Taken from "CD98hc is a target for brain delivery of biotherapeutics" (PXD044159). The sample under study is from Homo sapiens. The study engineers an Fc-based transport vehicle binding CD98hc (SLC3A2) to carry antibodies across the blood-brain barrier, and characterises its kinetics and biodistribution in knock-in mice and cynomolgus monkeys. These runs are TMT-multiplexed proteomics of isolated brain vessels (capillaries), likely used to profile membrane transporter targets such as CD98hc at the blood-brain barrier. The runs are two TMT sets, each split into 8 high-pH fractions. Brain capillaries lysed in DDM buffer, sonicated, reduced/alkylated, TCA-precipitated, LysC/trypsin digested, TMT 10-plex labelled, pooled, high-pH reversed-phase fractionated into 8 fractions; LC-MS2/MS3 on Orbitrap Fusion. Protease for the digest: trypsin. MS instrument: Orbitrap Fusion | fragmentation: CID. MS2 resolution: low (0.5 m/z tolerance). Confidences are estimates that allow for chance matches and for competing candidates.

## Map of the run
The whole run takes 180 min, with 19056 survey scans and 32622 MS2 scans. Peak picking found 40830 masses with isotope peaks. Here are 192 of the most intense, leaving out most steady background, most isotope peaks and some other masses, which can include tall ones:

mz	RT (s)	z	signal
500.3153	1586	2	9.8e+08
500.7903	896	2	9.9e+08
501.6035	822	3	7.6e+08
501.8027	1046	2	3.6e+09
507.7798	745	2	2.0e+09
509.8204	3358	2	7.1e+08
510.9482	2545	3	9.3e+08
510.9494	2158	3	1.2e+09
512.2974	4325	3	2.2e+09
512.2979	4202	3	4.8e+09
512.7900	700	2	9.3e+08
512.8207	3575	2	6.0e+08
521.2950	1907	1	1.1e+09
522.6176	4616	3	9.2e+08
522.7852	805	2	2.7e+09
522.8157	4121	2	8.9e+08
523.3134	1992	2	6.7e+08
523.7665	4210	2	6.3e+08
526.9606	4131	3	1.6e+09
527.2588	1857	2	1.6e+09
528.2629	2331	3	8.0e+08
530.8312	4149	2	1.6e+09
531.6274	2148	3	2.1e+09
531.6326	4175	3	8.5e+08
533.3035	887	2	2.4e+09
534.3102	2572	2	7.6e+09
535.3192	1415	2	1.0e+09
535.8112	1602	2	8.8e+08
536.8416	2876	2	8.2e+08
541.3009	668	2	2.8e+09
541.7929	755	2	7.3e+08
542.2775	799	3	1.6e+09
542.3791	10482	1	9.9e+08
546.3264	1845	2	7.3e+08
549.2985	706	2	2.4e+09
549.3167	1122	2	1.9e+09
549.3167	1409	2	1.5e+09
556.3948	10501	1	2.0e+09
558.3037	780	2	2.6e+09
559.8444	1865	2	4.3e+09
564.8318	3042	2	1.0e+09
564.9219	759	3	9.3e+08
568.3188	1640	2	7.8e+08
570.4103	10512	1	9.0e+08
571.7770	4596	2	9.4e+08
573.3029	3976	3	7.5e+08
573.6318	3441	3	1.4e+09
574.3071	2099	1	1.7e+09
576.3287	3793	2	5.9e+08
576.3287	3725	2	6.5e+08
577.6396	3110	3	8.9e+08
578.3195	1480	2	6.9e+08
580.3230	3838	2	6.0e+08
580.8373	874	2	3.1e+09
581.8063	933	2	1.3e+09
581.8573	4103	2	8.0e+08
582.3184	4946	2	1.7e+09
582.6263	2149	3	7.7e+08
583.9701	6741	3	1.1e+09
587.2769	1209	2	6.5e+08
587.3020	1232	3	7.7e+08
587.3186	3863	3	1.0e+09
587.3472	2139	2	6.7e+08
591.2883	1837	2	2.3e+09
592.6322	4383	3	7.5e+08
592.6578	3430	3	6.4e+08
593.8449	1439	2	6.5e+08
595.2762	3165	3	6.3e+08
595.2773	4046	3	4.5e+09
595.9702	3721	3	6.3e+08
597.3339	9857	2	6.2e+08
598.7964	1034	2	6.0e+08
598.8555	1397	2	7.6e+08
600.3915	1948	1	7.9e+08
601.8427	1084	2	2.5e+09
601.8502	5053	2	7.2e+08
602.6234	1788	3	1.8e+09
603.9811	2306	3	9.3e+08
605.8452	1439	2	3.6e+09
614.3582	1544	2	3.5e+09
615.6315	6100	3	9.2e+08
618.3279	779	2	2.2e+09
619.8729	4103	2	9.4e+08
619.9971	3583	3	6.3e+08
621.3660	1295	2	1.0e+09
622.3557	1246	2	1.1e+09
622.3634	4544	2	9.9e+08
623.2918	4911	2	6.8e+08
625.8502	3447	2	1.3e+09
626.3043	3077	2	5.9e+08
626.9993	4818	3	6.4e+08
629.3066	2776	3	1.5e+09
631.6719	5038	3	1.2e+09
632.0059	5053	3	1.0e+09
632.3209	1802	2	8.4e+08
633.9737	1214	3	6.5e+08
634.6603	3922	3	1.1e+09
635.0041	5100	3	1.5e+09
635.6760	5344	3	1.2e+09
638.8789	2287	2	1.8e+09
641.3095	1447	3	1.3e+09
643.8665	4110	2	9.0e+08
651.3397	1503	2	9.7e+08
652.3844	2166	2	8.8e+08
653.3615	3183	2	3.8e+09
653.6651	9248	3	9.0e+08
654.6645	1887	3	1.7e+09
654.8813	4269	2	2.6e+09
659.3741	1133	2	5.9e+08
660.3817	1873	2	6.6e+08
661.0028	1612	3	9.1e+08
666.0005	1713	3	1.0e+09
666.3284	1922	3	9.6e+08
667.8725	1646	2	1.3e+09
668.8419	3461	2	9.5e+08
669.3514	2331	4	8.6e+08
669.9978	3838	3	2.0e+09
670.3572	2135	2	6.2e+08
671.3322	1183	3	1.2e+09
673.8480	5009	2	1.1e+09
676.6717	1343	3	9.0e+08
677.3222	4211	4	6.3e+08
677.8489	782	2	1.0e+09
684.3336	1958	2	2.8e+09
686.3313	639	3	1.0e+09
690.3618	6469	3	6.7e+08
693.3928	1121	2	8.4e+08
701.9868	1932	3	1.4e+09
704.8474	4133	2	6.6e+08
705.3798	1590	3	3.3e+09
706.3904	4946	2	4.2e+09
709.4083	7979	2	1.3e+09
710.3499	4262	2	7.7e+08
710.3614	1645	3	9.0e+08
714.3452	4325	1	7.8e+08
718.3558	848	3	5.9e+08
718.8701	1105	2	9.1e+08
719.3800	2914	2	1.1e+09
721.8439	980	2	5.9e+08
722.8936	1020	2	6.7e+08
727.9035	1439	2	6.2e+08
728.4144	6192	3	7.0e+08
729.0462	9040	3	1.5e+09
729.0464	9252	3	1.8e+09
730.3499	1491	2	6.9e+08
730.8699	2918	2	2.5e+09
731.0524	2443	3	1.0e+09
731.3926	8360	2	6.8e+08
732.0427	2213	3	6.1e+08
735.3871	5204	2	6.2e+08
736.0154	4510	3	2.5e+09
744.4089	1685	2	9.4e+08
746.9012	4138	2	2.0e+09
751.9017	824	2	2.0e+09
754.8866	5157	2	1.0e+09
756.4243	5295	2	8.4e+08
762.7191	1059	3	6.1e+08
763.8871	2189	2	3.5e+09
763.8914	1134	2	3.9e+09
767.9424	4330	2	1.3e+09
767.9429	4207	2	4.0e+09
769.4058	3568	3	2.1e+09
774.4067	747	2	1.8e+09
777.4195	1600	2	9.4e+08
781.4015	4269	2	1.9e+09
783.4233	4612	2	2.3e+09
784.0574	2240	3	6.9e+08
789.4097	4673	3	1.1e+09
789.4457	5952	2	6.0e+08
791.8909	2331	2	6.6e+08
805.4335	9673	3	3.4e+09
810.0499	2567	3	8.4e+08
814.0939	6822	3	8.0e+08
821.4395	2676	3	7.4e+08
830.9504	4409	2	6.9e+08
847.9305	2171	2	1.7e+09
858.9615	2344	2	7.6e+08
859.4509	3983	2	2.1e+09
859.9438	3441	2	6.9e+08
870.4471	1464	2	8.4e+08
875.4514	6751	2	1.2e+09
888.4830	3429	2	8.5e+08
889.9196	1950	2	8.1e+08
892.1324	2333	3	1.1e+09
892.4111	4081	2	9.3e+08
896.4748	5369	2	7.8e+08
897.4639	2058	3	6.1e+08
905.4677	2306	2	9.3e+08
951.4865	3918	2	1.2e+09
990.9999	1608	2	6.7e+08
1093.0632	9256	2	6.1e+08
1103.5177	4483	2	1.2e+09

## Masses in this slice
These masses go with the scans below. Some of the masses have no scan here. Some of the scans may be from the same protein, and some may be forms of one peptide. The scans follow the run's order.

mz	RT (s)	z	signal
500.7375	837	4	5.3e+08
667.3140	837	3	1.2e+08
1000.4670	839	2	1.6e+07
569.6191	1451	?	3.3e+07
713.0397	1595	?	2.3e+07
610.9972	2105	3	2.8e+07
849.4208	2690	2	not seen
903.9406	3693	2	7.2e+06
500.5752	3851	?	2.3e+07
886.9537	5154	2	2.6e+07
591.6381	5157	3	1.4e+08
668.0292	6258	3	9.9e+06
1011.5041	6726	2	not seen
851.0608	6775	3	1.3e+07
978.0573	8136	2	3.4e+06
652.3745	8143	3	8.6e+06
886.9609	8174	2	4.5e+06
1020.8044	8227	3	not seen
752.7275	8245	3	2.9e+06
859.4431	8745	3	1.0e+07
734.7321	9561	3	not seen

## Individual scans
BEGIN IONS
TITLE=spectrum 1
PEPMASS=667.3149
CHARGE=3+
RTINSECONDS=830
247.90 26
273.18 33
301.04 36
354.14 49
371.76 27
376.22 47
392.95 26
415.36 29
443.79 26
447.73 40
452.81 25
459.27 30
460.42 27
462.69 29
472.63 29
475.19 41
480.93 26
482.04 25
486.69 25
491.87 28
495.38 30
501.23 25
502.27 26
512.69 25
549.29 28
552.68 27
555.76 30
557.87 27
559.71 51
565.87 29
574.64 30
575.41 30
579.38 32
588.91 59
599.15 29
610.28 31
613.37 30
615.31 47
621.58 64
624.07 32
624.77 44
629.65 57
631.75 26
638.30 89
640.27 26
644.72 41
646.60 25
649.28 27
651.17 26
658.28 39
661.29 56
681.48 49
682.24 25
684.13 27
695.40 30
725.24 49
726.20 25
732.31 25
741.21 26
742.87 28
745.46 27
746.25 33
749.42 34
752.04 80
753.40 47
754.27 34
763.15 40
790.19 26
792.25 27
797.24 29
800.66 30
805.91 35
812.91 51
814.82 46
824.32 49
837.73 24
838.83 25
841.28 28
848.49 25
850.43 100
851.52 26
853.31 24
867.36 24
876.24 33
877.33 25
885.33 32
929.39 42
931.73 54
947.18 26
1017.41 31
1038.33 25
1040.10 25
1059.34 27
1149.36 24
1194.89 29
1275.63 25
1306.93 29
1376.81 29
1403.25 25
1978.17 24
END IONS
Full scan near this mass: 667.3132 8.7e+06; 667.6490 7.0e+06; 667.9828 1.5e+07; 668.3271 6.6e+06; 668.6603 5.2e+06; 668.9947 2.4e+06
Annotated peaks: {"y1": 376.22, "y2": 475.19, "y3": 638.30, "y4": 753.40, "y5": 824.32, "y9": 1275.63, "y11^2": 746.25, "y12^2": 814.82, "y13^2": 850.43, "y14^2": 931.73, "y14^3": 621.58, "b2": 301.04, "b5": 610.28, "b6": 725.24, "b7": 885.33, "b8^2": 491.87, "b10^2": 588.91, "b10^3": 392.95, "b11^2": 624.07, "b12^2": 681.48, "b13^2": 763.15, "b14^2": 812.91, "y8-H2O^2": 549.29, "b11-H2O^2": 615.31, "a2": 273.18, "precursor-H2O^3": 661.29, "b6 13C": 726.20}
Matches:
1. HYAHTDC(cam)PGHADYVK(tmt) | high

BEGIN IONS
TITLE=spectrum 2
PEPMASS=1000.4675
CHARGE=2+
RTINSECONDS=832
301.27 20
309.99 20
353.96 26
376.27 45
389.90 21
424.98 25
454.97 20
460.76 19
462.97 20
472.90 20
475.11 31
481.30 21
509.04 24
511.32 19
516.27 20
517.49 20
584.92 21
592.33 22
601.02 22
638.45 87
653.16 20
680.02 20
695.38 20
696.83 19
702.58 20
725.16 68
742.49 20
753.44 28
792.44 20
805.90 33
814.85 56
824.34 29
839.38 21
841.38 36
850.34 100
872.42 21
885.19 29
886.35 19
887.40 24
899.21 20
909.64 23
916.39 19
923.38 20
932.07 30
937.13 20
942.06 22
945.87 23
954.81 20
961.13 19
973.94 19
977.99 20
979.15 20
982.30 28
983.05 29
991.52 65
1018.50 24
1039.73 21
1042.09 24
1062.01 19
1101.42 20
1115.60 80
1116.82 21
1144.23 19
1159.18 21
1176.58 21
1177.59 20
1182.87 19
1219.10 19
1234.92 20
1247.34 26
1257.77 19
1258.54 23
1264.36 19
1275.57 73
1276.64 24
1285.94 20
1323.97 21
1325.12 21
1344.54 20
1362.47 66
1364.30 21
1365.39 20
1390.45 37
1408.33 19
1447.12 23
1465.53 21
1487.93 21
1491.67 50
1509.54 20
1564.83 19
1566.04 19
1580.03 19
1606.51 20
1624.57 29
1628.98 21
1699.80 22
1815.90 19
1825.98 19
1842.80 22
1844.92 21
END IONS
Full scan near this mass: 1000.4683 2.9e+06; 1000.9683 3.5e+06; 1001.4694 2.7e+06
Same neutral mass as scan 1, in a different charge state and at about the same time. Recurring here: that scan's y1, y2, y4, y5, y9, y12^2, y13^2 and y14^2.
Annotated peaks: {"y1": 376.27, "y2": 475.11, "y4": 753.44, "y5": 824.34, "y7": 1018.50, "y8": 1115.60, "y9": 1275.57, "y10": 1390.45, "y11": 1491.67, "y12^2": 814.85, "y13": 1699.80, "y13^2": 850.34, "y14^2": 932.07, "b4": 509.04, "b6": 725.16, "b7": 885.19, "b8": 982.30, "b10": 1176.58, "b11": 1247.34, "b12": 1362.47, "b14": 1624.57, "y9-NH3": 1258.54, "y12-H2O^2": 805.90, "y13-H2O^2": 841.38, "b3-H2O": 353.96, "b5-H2O": 592.33, "b12-H2O": 1344.54, "b14-H2O": 1606.51, "y3 or y9^2": 638.45, "precursor-H2O^2": 991.52, "b7 13C": 886.35, "y9 13C": 1276.64}
Matches:
1. HYAHTDC(cam)PGHADYVK(tmt) | high

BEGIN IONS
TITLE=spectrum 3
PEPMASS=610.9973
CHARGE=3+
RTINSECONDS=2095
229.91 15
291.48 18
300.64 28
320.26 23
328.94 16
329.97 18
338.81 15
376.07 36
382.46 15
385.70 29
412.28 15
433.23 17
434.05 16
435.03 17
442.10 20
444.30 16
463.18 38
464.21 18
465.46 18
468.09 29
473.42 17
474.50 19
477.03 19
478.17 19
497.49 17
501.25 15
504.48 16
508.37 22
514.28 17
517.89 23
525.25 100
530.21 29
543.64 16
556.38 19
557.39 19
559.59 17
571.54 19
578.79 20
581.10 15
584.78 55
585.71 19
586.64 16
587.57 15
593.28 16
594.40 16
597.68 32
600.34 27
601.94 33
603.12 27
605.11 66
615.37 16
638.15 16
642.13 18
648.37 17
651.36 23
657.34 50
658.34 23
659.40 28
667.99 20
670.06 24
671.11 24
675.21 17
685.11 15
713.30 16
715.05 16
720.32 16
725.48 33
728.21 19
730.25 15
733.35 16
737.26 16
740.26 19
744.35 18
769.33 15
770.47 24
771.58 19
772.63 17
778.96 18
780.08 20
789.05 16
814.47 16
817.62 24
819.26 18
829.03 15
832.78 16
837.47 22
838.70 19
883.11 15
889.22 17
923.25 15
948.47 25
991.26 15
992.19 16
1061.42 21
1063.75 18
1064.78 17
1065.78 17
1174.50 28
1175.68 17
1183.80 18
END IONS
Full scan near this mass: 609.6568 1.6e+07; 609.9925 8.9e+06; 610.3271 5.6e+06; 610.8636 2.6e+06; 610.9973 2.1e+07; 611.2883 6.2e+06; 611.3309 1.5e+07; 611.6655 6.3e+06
Annotated peaks: {"y1": 376.07, "y2": 463.18, "y3": 600.34, "y4": 657.34, "y5": 770.47, "y9^2": 651.36, "y11^2": 737.26, "b3": 530.21, "b4": 659.40, "b5": 819.26, "b6": 948.47, "b7": 1061.42, "b8": 1174.50, "b10^2": 685.11, "precursor-H2O^3": 605.11, "y4 13C": 658.34, "b8 13C": 1175.68}
Matches:
1. K(tmt)GDEC(cam)ELLGHSK(tmt) | fairly high
2. (tmt)-KGDEC(cam)ELLGHSK(tmt) | very low
Localization is not certain.

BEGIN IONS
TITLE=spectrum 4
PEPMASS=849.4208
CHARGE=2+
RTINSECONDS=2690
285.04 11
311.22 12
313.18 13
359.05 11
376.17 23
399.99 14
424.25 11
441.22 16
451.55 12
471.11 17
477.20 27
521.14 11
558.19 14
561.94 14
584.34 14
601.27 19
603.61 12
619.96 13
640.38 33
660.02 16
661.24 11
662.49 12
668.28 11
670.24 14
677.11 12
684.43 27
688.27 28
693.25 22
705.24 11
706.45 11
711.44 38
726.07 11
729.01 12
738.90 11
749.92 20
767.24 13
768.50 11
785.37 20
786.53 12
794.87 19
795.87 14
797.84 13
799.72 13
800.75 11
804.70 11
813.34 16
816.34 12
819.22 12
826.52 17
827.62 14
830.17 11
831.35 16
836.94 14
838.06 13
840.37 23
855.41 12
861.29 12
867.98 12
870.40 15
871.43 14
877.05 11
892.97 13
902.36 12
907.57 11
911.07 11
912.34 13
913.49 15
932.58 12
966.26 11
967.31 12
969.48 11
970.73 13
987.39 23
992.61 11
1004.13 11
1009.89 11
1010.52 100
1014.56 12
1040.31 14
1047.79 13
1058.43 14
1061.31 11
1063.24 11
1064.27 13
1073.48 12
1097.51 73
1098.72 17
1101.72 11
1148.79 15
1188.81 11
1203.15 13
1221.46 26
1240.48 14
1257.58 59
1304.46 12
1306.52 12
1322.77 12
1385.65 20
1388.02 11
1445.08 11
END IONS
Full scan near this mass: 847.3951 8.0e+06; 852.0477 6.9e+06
Annotated peaks: {"y1": 376.17, "y2": 477.20, "y3": 640.38, "y4": 711.44, "y5": 826.52, "y6": 913.49, "y7": 1010.52, "y8": 1097.51, "y9": 1257.58, "y10": 1385.65, "y11^2": 749.92, "b4": 313.18, "b5": 441.22, "b6": 601.27, "b7": 688.27, "b8": 785.37, "b10": 987.39, "b11": 1058.43, "b12": 1221.46, "b5-NH3": 424.25, "b7-H2O": 670.24, "precursor-H2O^2": 840.37, "b8 13C": 786.53}
Matches:
1. AGALQC(cam)SPSDAYTK(tmt) | high

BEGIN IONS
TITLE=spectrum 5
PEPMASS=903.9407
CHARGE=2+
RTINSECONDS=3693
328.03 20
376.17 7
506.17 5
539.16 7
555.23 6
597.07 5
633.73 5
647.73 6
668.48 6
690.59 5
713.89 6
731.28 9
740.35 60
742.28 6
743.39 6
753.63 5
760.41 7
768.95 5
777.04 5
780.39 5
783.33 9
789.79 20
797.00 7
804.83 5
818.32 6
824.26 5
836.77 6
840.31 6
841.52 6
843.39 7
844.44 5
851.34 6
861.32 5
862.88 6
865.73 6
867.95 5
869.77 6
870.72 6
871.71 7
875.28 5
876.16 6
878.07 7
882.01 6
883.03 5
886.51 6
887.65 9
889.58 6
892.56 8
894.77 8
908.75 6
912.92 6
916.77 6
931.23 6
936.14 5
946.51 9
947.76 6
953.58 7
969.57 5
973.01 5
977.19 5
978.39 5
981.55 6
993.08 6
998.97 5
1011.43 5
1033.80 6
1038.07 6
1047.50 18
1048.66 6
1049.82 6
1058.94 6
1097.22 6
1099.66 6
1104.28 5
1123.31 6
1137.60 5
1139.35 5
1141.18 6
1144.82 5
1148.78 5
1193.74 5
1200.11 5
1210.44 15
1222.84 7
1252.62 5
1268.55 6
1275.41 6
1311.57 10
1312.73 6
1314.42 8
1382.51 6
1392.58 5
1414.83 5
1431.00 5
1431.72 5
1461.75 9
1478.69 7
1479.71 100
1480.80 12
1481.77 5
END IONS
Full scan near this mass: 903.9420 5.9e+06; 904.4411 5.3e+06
Annotated peaks: {"y1": 376.17, "y2": 539.16, "y4": 783.33, "y5": 946.51, "y6": 1047.50, "y7": 1210.44, "y8": 1311.57, "y10": 1479.71, "y10^2": 740.35, "y11^2": 789.79, "b3": 328.03, "b7": 760.41, "b8": 861.32, "b10": 1139.35, "b11": 1268.55, "y10-H2O": 1461.75, "y10-H2O^2": 731.28, "b7-H2O": 742.28, "b8-H2O": 843.39, "y6 13C": 1048.66, "y8 13C": 1312.73, "y10 13C": 1480.80}
Matches:
1. NNVPATYTYDEYK(tmt) | high

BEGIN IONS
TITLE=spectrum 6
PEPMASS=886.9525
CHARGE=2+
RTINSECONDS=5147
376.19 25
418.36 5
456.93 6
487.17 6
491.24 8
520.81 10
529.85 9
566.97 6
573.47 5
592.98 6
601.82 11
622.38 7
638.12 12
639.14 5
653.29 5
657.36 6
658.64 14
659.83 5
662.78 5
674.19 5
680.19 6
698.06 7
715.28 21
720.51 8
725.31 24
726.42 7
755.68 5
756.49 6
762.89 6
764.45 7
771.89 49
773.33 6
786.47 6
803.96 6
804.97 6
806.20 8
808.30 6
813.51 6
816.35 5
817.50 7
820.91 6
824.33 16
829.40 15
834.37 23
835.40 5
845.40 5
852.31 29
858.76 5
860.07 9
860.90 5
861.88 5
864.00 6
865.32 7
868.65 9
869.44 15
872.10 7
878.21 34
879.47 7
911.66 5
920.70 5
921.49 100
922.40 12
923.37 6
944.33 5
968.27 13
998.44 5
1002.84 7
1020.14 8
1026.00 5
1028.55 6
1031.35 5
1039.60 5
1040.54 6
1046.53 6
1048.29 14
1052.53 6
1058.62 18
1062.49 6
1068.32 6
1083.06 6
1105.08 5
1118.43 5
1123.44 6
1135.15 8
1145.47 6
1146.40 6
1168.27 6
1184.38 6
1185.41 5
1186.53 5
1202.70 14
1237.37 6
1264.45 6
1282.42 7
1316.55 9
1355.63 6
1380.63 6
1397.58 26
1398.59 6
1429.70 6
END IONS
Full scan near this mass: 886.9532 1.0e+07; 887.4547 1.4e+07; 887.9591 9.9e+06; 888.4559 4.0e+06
Annotated peaks: {"y1": 376.19, "y2": 491.24, "y3": 638.12, "y4": 725.31, "y5": 824.33, "y6": 921.49, "y7": 1058.62, "y7^2": 529.85, "y8": 1145.47, "y9": 1202.70, "y9^2": 601.82, "y10": 1316.55, "y10^2": 658.64, "y11": 1429.70, "y12^2": 771.89, "y13^2": 829.40, "b7": 715.28, "b8": 852.31, "b10": 1048.29, "b13": 1397.58, "y7-H2O": 1040.54, "y7-H2O^2": 520.81, "b8-H2O": 834.37, "b10-NH3": 1031.35, "b11-NH3": 1118.43, "b12-H2O": 1264.45, "b13-NH3": 1380.63, "precursor-H2O^2": 878.21, "y3 13C": 639.14, "y4 13C": 726.42, "b8-H2O 13C": 835.40, "y6 13C": 922.40, "y8 13C": 1146.40, "b13 13C": 1398.59}
Matches:
1. DDILNGSHPVSFDK(tmt) | high

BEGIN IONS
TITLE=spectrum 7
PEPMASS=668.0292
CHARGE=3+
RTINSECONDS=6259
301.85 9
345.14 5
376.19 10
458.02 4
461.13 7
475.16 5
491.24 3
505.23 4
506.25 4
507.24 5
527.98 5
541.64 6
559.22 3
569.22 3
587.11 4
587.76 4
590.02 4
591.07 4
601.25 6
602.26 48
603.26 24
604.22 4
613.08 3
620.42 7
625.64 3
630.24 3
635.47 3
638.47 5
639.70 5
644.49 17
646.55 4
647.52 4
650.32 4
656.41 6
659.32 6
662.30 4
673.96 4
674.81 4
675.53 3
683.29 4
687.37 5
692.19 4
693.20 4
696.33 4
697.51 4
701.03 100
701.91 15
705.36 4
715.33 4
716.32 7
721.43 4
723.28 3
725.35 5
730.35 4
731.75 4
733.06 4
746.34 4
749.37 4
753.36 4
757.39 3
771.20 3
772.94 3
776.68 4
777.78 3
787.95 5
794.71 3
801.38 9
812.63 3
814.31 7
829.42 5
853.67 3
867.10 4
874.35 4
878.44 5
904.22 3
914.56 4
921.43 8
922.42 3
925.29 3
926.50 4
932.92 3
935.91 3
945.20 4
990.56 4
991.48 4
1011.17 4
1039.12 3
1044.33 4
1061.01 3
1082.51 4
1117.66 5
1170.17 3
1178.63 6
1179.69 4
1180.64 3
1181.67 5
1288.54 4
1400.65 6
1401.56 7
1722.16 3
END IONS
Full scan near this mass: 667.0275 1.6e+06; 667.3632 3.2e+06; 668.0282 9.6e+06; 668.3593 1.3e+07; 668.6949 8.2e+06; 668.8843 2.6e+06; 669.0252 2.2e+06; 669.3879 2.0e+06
Against scan 6, the neutral mass is about 229.18 Da heavier. The peaks in common include scan 6's y1, y2, y4, y6 and y9^2.
Annotated peaks: {"y1": 376.19, "y2": 491.24, "y4": 725.35, "y6": 921.43, "y9^2": 602.26, "y11^2": 715.33, "b1": 345.14, "b9": 1178.63, "y6 13C": 922.42, "b9 13C": 1179.69}
Matches:
1. (tmt)-DDILNGSHPVSFDK(tmt) | fairly high

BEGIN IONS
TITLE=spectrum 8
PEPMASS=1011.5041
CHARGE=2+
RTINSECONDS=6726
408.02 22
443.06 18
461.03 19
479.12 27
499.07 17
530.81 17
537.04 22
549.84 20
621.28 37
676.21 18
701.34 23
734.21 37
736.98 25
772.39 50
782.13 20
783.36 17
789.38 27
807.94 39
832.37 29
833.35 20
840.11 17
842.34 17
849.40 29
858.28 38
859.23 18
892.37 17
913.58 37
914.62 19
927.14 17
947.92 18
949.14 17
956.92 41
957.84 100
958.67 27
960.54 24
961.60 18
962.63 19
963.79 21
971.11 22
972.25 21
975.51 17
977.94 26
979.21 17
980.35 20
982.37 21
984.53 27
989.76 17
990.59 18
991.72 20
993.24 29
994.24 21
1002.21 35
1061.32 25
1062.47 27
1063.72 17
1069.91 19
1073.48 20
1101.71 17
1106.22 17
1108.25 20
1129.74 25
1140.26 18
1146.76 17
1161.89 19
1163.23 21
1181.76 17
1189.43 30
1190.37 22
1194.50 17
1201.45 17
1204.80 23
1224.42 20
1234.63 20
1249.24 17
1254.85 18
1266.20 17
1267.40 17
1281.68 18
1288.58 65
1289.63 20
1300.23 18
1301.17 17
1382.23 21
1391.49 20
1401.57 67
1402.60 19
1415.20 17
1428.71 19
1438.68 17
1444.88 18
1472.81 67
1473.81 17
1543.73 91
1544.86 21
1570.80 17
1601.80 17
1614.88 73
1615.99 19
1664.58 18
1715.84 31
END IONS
Annotated peaks: {"y3": 408.02, "y4": 479.12, "y6": 621.28, "y7": 734.21, "y10": 1062.47, "b6": 832.37, "b7": 960.54, "b8": 1061.32, "b9": 1189.43, "b10": 1288.58, "b11": 1401.57, "b12": 1472.81, "b13": 1543.73, "b14": 1614.88, "b15": 1715.84, "b5-H2O": 701.34, "precursor-H2O^2": 1002.21, "b10 13C": 1289.63, "b11 13C": 1402.60, "b12 13C": 1473.81, "b13 13C": 1544.86, "b14 13C": 1615.99}
Matches:
1. (tmt)-TEDSGLQTQVIAAATQC(cam) | high

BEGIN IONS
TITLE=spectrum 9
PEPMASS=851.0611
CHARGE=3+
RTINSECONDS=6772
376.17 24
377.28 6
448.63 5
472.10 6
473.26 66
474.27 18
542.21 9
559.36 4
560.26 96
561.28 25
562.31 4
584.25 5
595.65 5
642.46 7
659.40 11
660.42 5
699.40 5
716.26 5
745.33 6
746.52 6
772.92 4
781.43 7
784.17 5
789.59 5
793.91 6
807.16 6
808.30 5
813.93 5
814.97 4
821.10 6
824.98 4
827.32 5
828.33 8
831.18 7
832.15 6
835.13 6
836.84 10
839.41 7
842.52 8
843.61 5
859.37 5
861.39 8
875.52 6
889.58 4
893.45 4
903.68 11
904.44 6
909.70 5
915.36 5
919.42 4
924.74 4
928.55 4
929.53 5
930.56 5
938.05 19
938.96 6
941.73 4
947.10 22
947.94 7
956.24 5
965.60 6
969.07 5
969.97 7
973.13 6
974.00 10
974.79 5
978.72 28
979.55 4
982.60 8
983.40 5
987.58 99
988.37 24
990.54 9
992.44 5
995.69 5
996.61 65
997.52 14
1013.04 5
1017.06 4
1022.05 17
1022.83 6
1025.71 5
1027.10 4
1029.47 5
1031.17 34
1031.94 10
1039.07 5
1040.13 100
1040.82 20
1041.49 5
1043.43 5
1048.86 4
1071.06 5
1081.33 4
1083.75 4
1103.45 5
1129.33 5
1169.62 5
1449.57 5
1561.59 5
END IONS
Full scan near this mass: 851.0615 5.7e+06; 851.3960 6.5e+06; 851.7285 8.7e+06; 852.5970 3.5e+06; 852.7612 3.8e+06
Annotated peaks: {"y1": 376.17, "y2": 473.26, "y3": 560.26, "y4": 659.40, "y5": 746.52, "y6": 861.39, "y7": 990.54, "y8": 1103.45, "b10": 1129.33, "b14": 1561.59, "b16^2": 903.68, "b17^2": 947.10, "b18^2": 996.61, "b19^2": 1040.13, "y16-H2O^2": 982.60, "b15-H2O^2": 836.84, "b17-H2O^2": 938.05, "b18-H2O^2": 987.58, "b19-H2O^2": 1031.17, "a5 or y3-H2O": 542.21, "y1 13C": 377.28, "y2 13C": 474.27, "y3 13C": 561.28, "y4 13C": 660.42}
Matches:
1. DHFGLEGDEESTMLEDSVSPK(tmt) | high

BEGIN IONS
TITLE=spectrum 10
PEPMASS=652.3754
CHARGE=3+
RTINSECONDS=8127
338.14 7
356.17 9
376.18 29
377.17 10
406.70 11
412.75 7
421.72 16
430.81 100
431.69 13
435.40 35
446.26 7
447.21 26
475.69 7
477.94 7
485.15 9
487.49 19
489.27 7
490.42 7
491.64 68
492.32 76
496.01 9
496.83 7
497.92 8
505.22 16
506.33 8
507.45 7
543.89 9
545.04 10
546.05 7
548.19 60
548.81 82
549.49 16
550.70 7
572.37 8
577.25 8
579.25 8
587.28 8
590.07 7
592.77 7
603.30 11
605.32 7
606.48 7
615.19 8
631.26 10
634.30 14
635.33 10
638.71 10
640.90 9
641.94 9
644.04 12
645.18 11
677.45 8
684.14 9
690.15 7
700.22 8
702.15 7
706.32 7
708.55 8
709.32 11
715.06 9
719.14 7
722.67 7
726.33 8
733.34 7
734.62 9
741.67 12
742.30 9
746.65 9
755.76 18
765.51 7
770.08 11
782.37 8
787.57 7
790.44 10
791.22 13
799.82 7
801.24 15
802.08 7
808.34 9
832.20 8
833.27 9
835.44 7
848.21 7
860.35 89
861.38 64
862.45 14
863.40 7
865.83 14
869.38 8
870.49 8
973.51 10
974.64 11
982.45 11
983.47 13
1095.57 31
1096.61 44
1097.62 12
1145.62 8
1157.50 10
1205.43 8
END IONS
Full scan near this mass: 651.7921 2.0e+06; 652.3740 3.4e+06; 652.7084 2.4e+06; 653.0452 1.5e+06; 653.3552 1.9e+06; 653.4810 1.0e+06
Annotated peaks: {"y1": 376.18, "y2": 505.22, "y3": 634.30, "y5": 860.35, "y5^2": 430.81, "y6": 973.51, "y6^2": 487.49, "y7^2": 543.89, "b6": 869.38, "b6^2": 435.40, "b7": 982.45, "b7^2": 491.64, "b8": 1095.57, "b8^2": 548.81, "b12^2": 790.44, "y1 13C": 377.17}
Matches:
1. (tmt)-DSIPQVLLPEEEK(tmt) | high

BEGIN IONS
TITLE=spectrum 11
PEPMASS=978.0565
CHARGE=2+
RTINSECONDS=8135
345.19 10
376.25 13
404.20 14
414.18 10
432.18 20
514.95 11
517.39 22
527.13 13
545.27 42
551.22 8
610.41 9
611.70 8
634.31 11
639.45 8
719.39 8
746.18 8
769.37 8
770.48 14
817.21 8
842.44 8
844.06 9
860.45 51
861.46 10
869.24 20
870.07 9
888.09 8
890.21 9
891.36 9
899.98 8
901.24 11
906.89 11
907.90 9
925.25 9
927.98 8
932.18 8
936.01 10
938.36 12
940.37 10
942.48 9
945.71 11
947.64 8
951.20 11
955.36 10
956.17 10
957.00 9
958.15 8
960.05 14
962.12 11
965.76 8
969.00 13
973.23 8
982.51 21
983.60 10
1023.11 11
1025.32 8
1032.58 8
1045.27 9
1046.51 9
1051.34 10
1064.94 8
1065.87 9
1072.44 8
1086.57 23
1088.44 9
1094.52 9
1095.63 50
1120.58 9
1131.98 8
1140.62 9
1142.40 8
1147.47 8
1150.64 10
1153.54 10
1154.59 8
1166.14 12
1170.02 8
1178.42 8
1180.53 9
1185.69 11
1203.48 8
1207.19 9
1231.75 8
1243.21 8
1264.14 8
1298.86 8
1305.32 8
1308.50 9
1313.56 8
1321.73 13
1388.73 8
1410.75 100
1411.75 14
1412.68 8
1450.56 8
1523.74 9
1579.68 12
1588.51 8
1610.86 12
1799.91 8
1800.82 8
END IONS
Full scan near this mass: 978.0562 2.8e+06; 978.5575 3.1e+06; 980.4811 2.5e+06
Same neutral mass as scan 10, at another charge and at about the same time. Recurring here: that scan's b7, b8, y1, y3 and y5.
Annotated peaks: {"y1": 376.25, "y3": 634.31, "y5": 860.45, "y7": 1086.57, "y8": 1185.69, "y9": 1313.56, "y10": 1410.75, "y11": 1523.74, "y12": 1610.86, "b1": 345.19, "b2": 432.18, "b3": 545.27, "b5": 770.48, "b7": 982.51, "b8": 1095.63, "b10": 1321.73, "b12": 1579.68, "y5-H2O": 842.44, "b2-H2O": 414.18, "a2": 404.20, "precursor-H2O^2": 969.00, "y5 13C": 861.46, "b7 13C": 983.60, "y10 13C": 1411.75}
Matches:
1. (tmt)-DSIPQVLLPEEEK(tmt) | high

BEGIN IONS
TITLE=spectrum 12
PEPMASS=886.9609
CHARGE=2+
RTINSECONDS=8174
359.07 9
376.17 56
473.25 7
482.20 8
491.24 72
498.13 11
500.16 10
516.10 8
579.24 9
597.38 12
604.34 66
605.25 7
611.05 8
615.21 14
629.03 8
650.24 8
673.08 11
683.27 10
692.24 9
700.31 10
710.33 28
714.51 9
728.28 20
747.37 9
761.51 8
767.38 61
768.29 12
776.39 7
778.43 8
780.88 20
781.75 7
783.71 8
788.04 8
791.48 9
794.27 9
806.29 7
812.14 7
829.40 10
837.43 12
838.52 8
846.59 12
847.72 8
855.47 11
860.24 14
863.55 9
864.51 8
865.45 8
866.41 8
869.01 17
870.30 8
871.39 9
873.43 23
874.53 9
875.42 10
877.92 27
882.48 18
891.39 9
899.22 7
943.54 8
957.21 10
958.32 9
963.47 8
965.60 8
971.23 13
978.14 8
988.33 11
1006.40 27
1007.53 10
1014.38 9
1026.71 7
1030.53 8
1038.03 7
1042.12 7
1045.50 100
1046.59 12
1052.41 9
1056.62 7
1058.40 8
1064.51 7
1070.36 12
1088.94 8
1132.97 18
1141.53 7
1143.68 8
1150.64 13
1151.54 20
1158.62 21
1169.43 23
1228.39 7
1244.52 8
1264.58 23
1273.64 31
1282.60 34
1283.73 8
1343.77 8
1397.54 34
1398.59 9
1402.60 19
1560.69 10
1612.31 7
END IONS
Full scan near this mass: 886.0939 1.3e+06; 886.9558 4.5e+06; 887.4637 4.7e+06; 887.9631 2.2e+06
Annotated peaks: {"y1": 376.17, "y2": 491.24, "y3": 604.34, "y4": 767.38, "y5": 882.48, "y6": 1045.50, "y7": 1158.62, "y8": 1273.64, "y9": 1402.60, "y11": 1560.69, "y11^2": 780.88, "y12^2": 837.43, "b5": 500.16, "b6": 615.21, "b7": 728.28, "b8": 891.39, "b9": 1006.40, "b10": 1169.43, "b11": 1282.60, "b12": 1397.54, "y2-H2O": 473.25, "b5-H2O": 482.20, "b7-H2O": 710.33, "b8-H2O": 873.43, "b9-H2O": 988.33, "b10-H2O": 1151.54, "b11-H2O": 1264.58, "a7": 700.31, "precursor-H2O^2": 877.92, "y3 13C": 605.25, "y4 13C": 768.29, "b8-H2O 13C": 874.53, "b9 13C": 1007.53, "y6 13C": 1046.59, "b11 13C": 1283.73, "b12 13C": 1398.59}
Matches:
1. VLGTEDLYDYIDK(tmt) | high

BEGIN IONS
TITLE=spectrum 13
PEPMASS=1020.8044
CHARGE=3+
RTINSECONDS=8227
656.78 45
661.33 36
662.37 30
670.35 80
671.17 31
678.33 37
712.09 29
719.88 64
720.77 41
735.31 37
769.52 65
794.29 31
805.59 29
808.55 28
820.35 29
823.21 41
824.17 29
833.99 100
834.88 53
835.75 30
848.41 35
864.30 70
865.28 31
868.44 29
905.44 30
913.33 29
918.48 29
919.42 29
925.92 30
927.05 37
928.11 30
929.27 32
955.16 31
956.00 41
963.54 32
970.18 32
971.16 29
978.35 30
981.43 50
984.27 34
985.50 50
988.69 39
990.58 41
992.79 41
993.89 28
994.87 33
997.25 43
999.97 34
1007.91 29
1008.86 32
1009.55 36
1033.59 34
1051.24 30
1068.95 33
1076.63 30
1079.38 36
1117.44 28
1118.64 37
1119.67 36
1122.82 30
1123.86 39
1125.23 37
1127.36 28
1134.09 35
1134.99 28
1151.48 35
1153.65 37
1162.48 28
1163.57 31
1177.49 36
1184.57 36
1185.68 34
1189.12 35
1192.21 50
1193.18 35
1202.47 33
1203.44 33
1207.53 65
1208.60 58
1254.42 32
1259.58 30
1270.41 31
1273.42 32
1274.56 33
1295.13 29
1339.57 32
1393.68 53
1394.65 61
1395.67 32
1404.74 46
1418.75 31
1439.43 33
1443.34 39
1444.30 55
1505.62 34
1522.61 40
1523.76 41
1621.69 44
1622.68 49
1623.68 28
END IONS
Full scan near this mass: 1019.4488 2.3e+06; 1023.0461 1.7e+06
Annotated peaks: {"y5": 678.33, "y10": 1207.53, "y12": 1522.61, "y13": 1621.69, "b4": 823.21, "b7": 1202.47, "b8": 1339.57, "b11^2": 833.99, "b12^2": 927.05, "b15^2": 1076.63, "b16^2": 1134.09, "b21^2": 1443.34, "y11 or b20^2": 1393.68, "y10 13C": 1208.60, "y12 13C": 1523.76, "y13 13C": 1622.68}
Matches:
1. (tmt)-EYWDYESHVVEWGNQDDYQLVR picked at isotope +1 | low
2. (tmt)-EYWDYESHVVEWGNQDDYQ(deam)LVR | very low
3. (tmt)-EYWDYESHVVEWGNQ(deam)DDYQLVR | very low
4. (tmt)-EYWDYESHVVEWGN(deam)QDDYQLVR | very low

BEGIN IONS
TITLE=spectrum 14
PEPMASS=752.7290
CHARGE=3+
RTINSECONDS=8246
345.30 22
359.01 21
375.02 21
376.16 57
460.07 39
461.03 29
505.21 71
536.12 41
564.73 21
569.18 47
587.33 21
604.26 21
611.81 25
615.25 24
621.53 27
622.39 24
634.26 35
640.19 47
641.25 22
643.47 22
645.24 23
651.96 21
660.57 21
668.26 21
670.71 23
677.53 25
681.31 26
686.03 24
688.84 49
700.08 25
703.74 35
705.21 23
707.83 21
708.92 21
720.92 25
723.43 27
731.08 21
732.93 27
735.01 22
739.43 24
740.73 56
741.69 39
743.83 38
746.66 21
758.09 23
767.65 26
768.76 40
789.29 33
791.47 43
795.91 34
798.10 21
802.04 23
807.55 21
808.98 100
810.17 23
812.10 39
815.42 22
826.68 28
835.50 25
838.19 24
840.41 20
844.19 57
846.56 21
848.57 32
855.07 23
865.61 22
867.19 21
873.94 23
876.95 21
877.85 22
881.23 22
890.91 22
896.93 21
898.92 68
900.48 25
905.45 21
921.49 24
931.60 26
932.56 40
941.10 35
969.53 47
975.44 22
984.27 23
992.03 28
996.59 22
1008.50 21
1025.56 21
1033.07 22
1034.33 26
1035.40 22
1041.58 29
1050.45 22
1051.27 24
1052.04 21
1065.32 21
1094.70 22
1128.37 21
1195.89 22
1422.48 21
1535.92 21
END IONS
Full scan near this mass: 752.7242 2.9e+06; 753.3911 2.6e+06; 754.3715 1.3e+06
Annotated peaks: {"y1": 376.16, "y2": 505.21, "y3": 634.26, "y9^2": 611.81, "y10^2": 668.26, "y11^2": 703.74, "y13^2": 808.98, "y14^2": 844.19, "y18^2": 1041.58, "b6": 569.18, "b7": 640.19, "b10": 921.49, "b16^2": 768.76, "b17^2": 812.10, "b19^2": 941.10, "precursor-H2O^3": 746.66, "b7 13C": 641.25}
Matches:
1. SSPPSIAPLALDSADLSEEK(tmt) | high

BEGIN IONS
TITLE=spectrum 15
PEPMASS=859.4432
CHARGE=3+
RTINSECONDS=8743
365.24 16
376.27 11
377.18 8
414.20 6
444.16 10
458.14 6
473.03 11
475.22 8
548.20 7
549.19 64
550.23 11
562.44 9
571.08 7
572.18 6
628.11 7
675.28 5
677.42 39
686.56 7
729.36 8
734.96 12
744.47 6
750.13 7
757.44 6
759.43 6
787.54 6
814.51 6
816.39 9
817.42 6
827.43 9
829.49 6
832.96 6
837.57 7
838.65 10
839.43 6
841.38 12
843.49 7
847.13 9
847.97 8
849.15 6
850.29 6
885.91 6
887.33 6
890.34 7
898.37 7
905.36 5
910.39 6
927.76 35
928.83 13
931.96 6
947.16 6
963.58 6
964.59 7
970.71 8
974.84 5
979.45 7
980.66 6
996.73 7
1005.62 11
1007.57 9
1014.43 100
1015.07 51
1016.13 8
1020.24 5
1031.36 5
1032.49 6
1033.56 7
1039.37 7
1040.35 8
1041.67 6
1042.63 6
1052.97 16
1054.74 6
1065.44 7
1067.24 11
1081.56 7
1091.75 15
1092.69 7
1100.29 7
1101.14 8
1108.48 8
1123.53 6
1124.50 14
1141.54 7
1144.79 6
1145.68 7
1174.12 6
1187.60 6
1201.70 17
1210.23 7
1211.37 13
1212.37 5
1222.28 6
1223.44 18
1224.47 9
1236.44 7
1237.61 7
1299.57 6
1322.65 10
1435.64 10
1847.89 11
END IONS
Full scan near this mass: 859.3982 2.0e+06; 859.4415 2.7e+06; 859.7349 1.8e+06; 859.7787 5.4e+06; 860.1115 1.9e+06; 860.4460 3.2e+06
Annotated peaks: {"y4": 444.16, "y6": 729.36, "y6^2": 365.24, "y10": 1141.54, "y12^2": 677.42, "y13^2": 734.96, "y18^2": 1014.43, "b3": 549.19, "b5": 759.43, "b6": 816.39, "b7": 979.45, "b8": 1108.48, "b9": 1223.44, "b10": 1322.65, "b11": 1435.64, "b15": 1847.89, "b17^2": 1067.24, "b20^2": 1201.70, "y7-NH3": 827.43, "y8-NH3": 898.37, "y10-NH3": 1124.50, "y10-H2O^2": 562.44, "y18-H2O^2": 1005.62, "y20-H2O^2": 1091.75, "b3 13C": 550.23, "b6 13C": 817.42, "b9 13C": 1224.47}
Matches:
1. (tmt)-FGDPLGYEDVIPEADREGVIR | high

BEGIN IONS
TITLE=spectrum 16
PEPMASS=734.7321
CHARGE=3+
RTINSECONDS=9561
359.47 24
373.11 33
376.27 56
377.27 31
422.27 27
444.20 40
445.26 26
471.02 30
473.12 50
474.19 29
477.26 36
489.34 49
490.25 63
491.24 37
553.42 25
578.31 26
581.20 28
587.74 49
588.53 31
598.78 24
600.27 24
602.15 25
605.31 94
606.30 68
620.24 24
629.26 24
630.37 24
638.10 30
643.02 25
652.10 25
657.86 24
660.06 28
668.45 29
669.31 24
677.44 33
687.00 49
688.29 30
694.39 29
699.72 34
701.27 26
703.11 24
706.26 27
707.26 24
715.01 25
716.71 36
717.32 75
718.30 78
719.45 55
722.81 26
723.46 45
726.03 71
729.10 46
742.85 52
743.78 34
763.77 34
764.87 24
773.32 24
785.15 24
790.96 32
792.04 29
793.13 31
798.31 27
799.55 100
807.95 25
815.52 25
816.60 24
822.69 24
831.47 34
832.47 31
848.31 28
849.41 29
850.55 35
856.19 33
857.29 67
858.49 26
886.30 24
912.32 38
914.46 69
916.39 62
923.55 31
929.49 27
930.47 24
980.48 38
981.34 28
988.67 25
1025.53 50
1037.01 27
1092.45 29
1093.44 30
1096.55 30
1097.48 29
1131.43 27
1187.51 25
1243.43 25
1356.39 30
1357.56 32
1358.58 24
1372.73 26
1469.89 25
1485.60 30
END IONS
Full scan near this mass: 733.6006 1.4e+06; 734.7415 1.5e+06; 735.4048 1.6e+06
Annotated peaks: {"y1": 376.27, "y2": 489.34, "y15^2": 1037.01, "b5": 602.15, "b11": 1372.73, "b11^2": 687.00, "b12": 1485.60, "b14^2": 857.29, "b15^2": 914.46, "y4 or b6": 717.32, "precursor-H2O^3": 729.10}
Matches:
1. EEDLDDSPK(tmt)GGLDILK(tmt) | medium

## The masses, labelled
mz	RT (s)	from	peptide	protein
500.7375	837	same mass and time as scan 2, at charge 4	HYAHTDC(cam)PGHADYVK(tmt)	TUFM
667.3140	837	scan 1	HYAHTDC(cam)PGHADYVK(tmt)	TUFM
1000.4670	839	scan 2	HYAHTDC(cam)PGHADYVK(tmt)	TUFM
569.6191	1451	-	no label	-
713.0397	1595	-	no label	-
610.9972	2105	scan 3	K(tmt)GDEC(cam)ELLGHSK(tmt) (site uncertain)	TUFM
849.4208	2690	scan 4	AGALQC(cam)SPSDAYTK(tmt)	TLN1
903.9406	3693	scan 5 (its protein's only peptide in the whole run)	NNVPATYTYDEYK(tmt)	COL8A2 (rests on one peptide)
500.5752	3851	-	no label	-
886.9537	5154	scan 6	DDILNGSHPVSFDK(tmt)	TLN1
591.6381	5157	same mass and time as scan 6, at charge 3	DDILNGSHPVSFDK(tmt)	TLN1
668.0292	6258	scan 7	(tmt)-DDILNGSHPVSFDK(tmt)	TLN1
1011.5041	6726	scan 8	(tmt)-TEDSGLQTQVIAAATQC(cam)	TLN1
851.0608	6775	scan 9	DHFGLEGDEESTMLEDSVSPK(tmt)	TLN1
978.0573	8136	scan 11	(tmt)-DSIPQVLLPEEEK(tmt)	ARHGEF6
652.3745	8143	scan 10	(tmt)-DSIPQVLLPEEEK(tmt)	ARHGEF6
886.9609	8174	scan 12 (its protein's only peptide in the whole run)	VLGTEDLYDYIDK(tmt)	CSNK2A1 (rests on one peptide)
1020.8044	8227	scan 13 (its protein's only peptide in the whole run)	(tmt)-EYWDYESHVVEWGNQDDYQLVR picked at isotope +1 (modification uncertain)	CSNK2A1 (or a close relative) (rests on one peptide)
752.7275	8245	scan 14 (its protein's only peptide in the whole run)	SSPPSIAPLALDSADLSEEK(tmt)	EIF2D (rests on one peptide)
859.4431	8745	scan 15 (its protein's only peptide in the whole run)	(tmt)-FGDPLGYEDVIPEADREGVIR	ITGAM (rests on one peptide)
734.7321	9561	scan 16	EEDLDDSPK(tmt)GGLDILK(tmt) (uncertain)	TSHZ1, if the peptide is right

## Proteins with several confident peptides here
- Scans 1, 2 and 3: 2 peptides of Elongation factor Tu, mitochondrial (TUFM, P49411). These scans cover residues 124-138 and 289-300 of its 455 residues.
- Scans 4, 6, 7, 8 and 9: 4 peptides of Talin-1 (TLN1, Q9Y490). These scans cover residues 221-234, 407-427, 693-709 and 1934-1947 of its 2541 residues.
- Scans 12 and 13: 2 peptides of Casein kinase II subunit alpha (CSNK2A1, P68400). These scans cover residues 22-43 and 248-260 of its 391 residues. 1 of the peptides could also come from a close relative.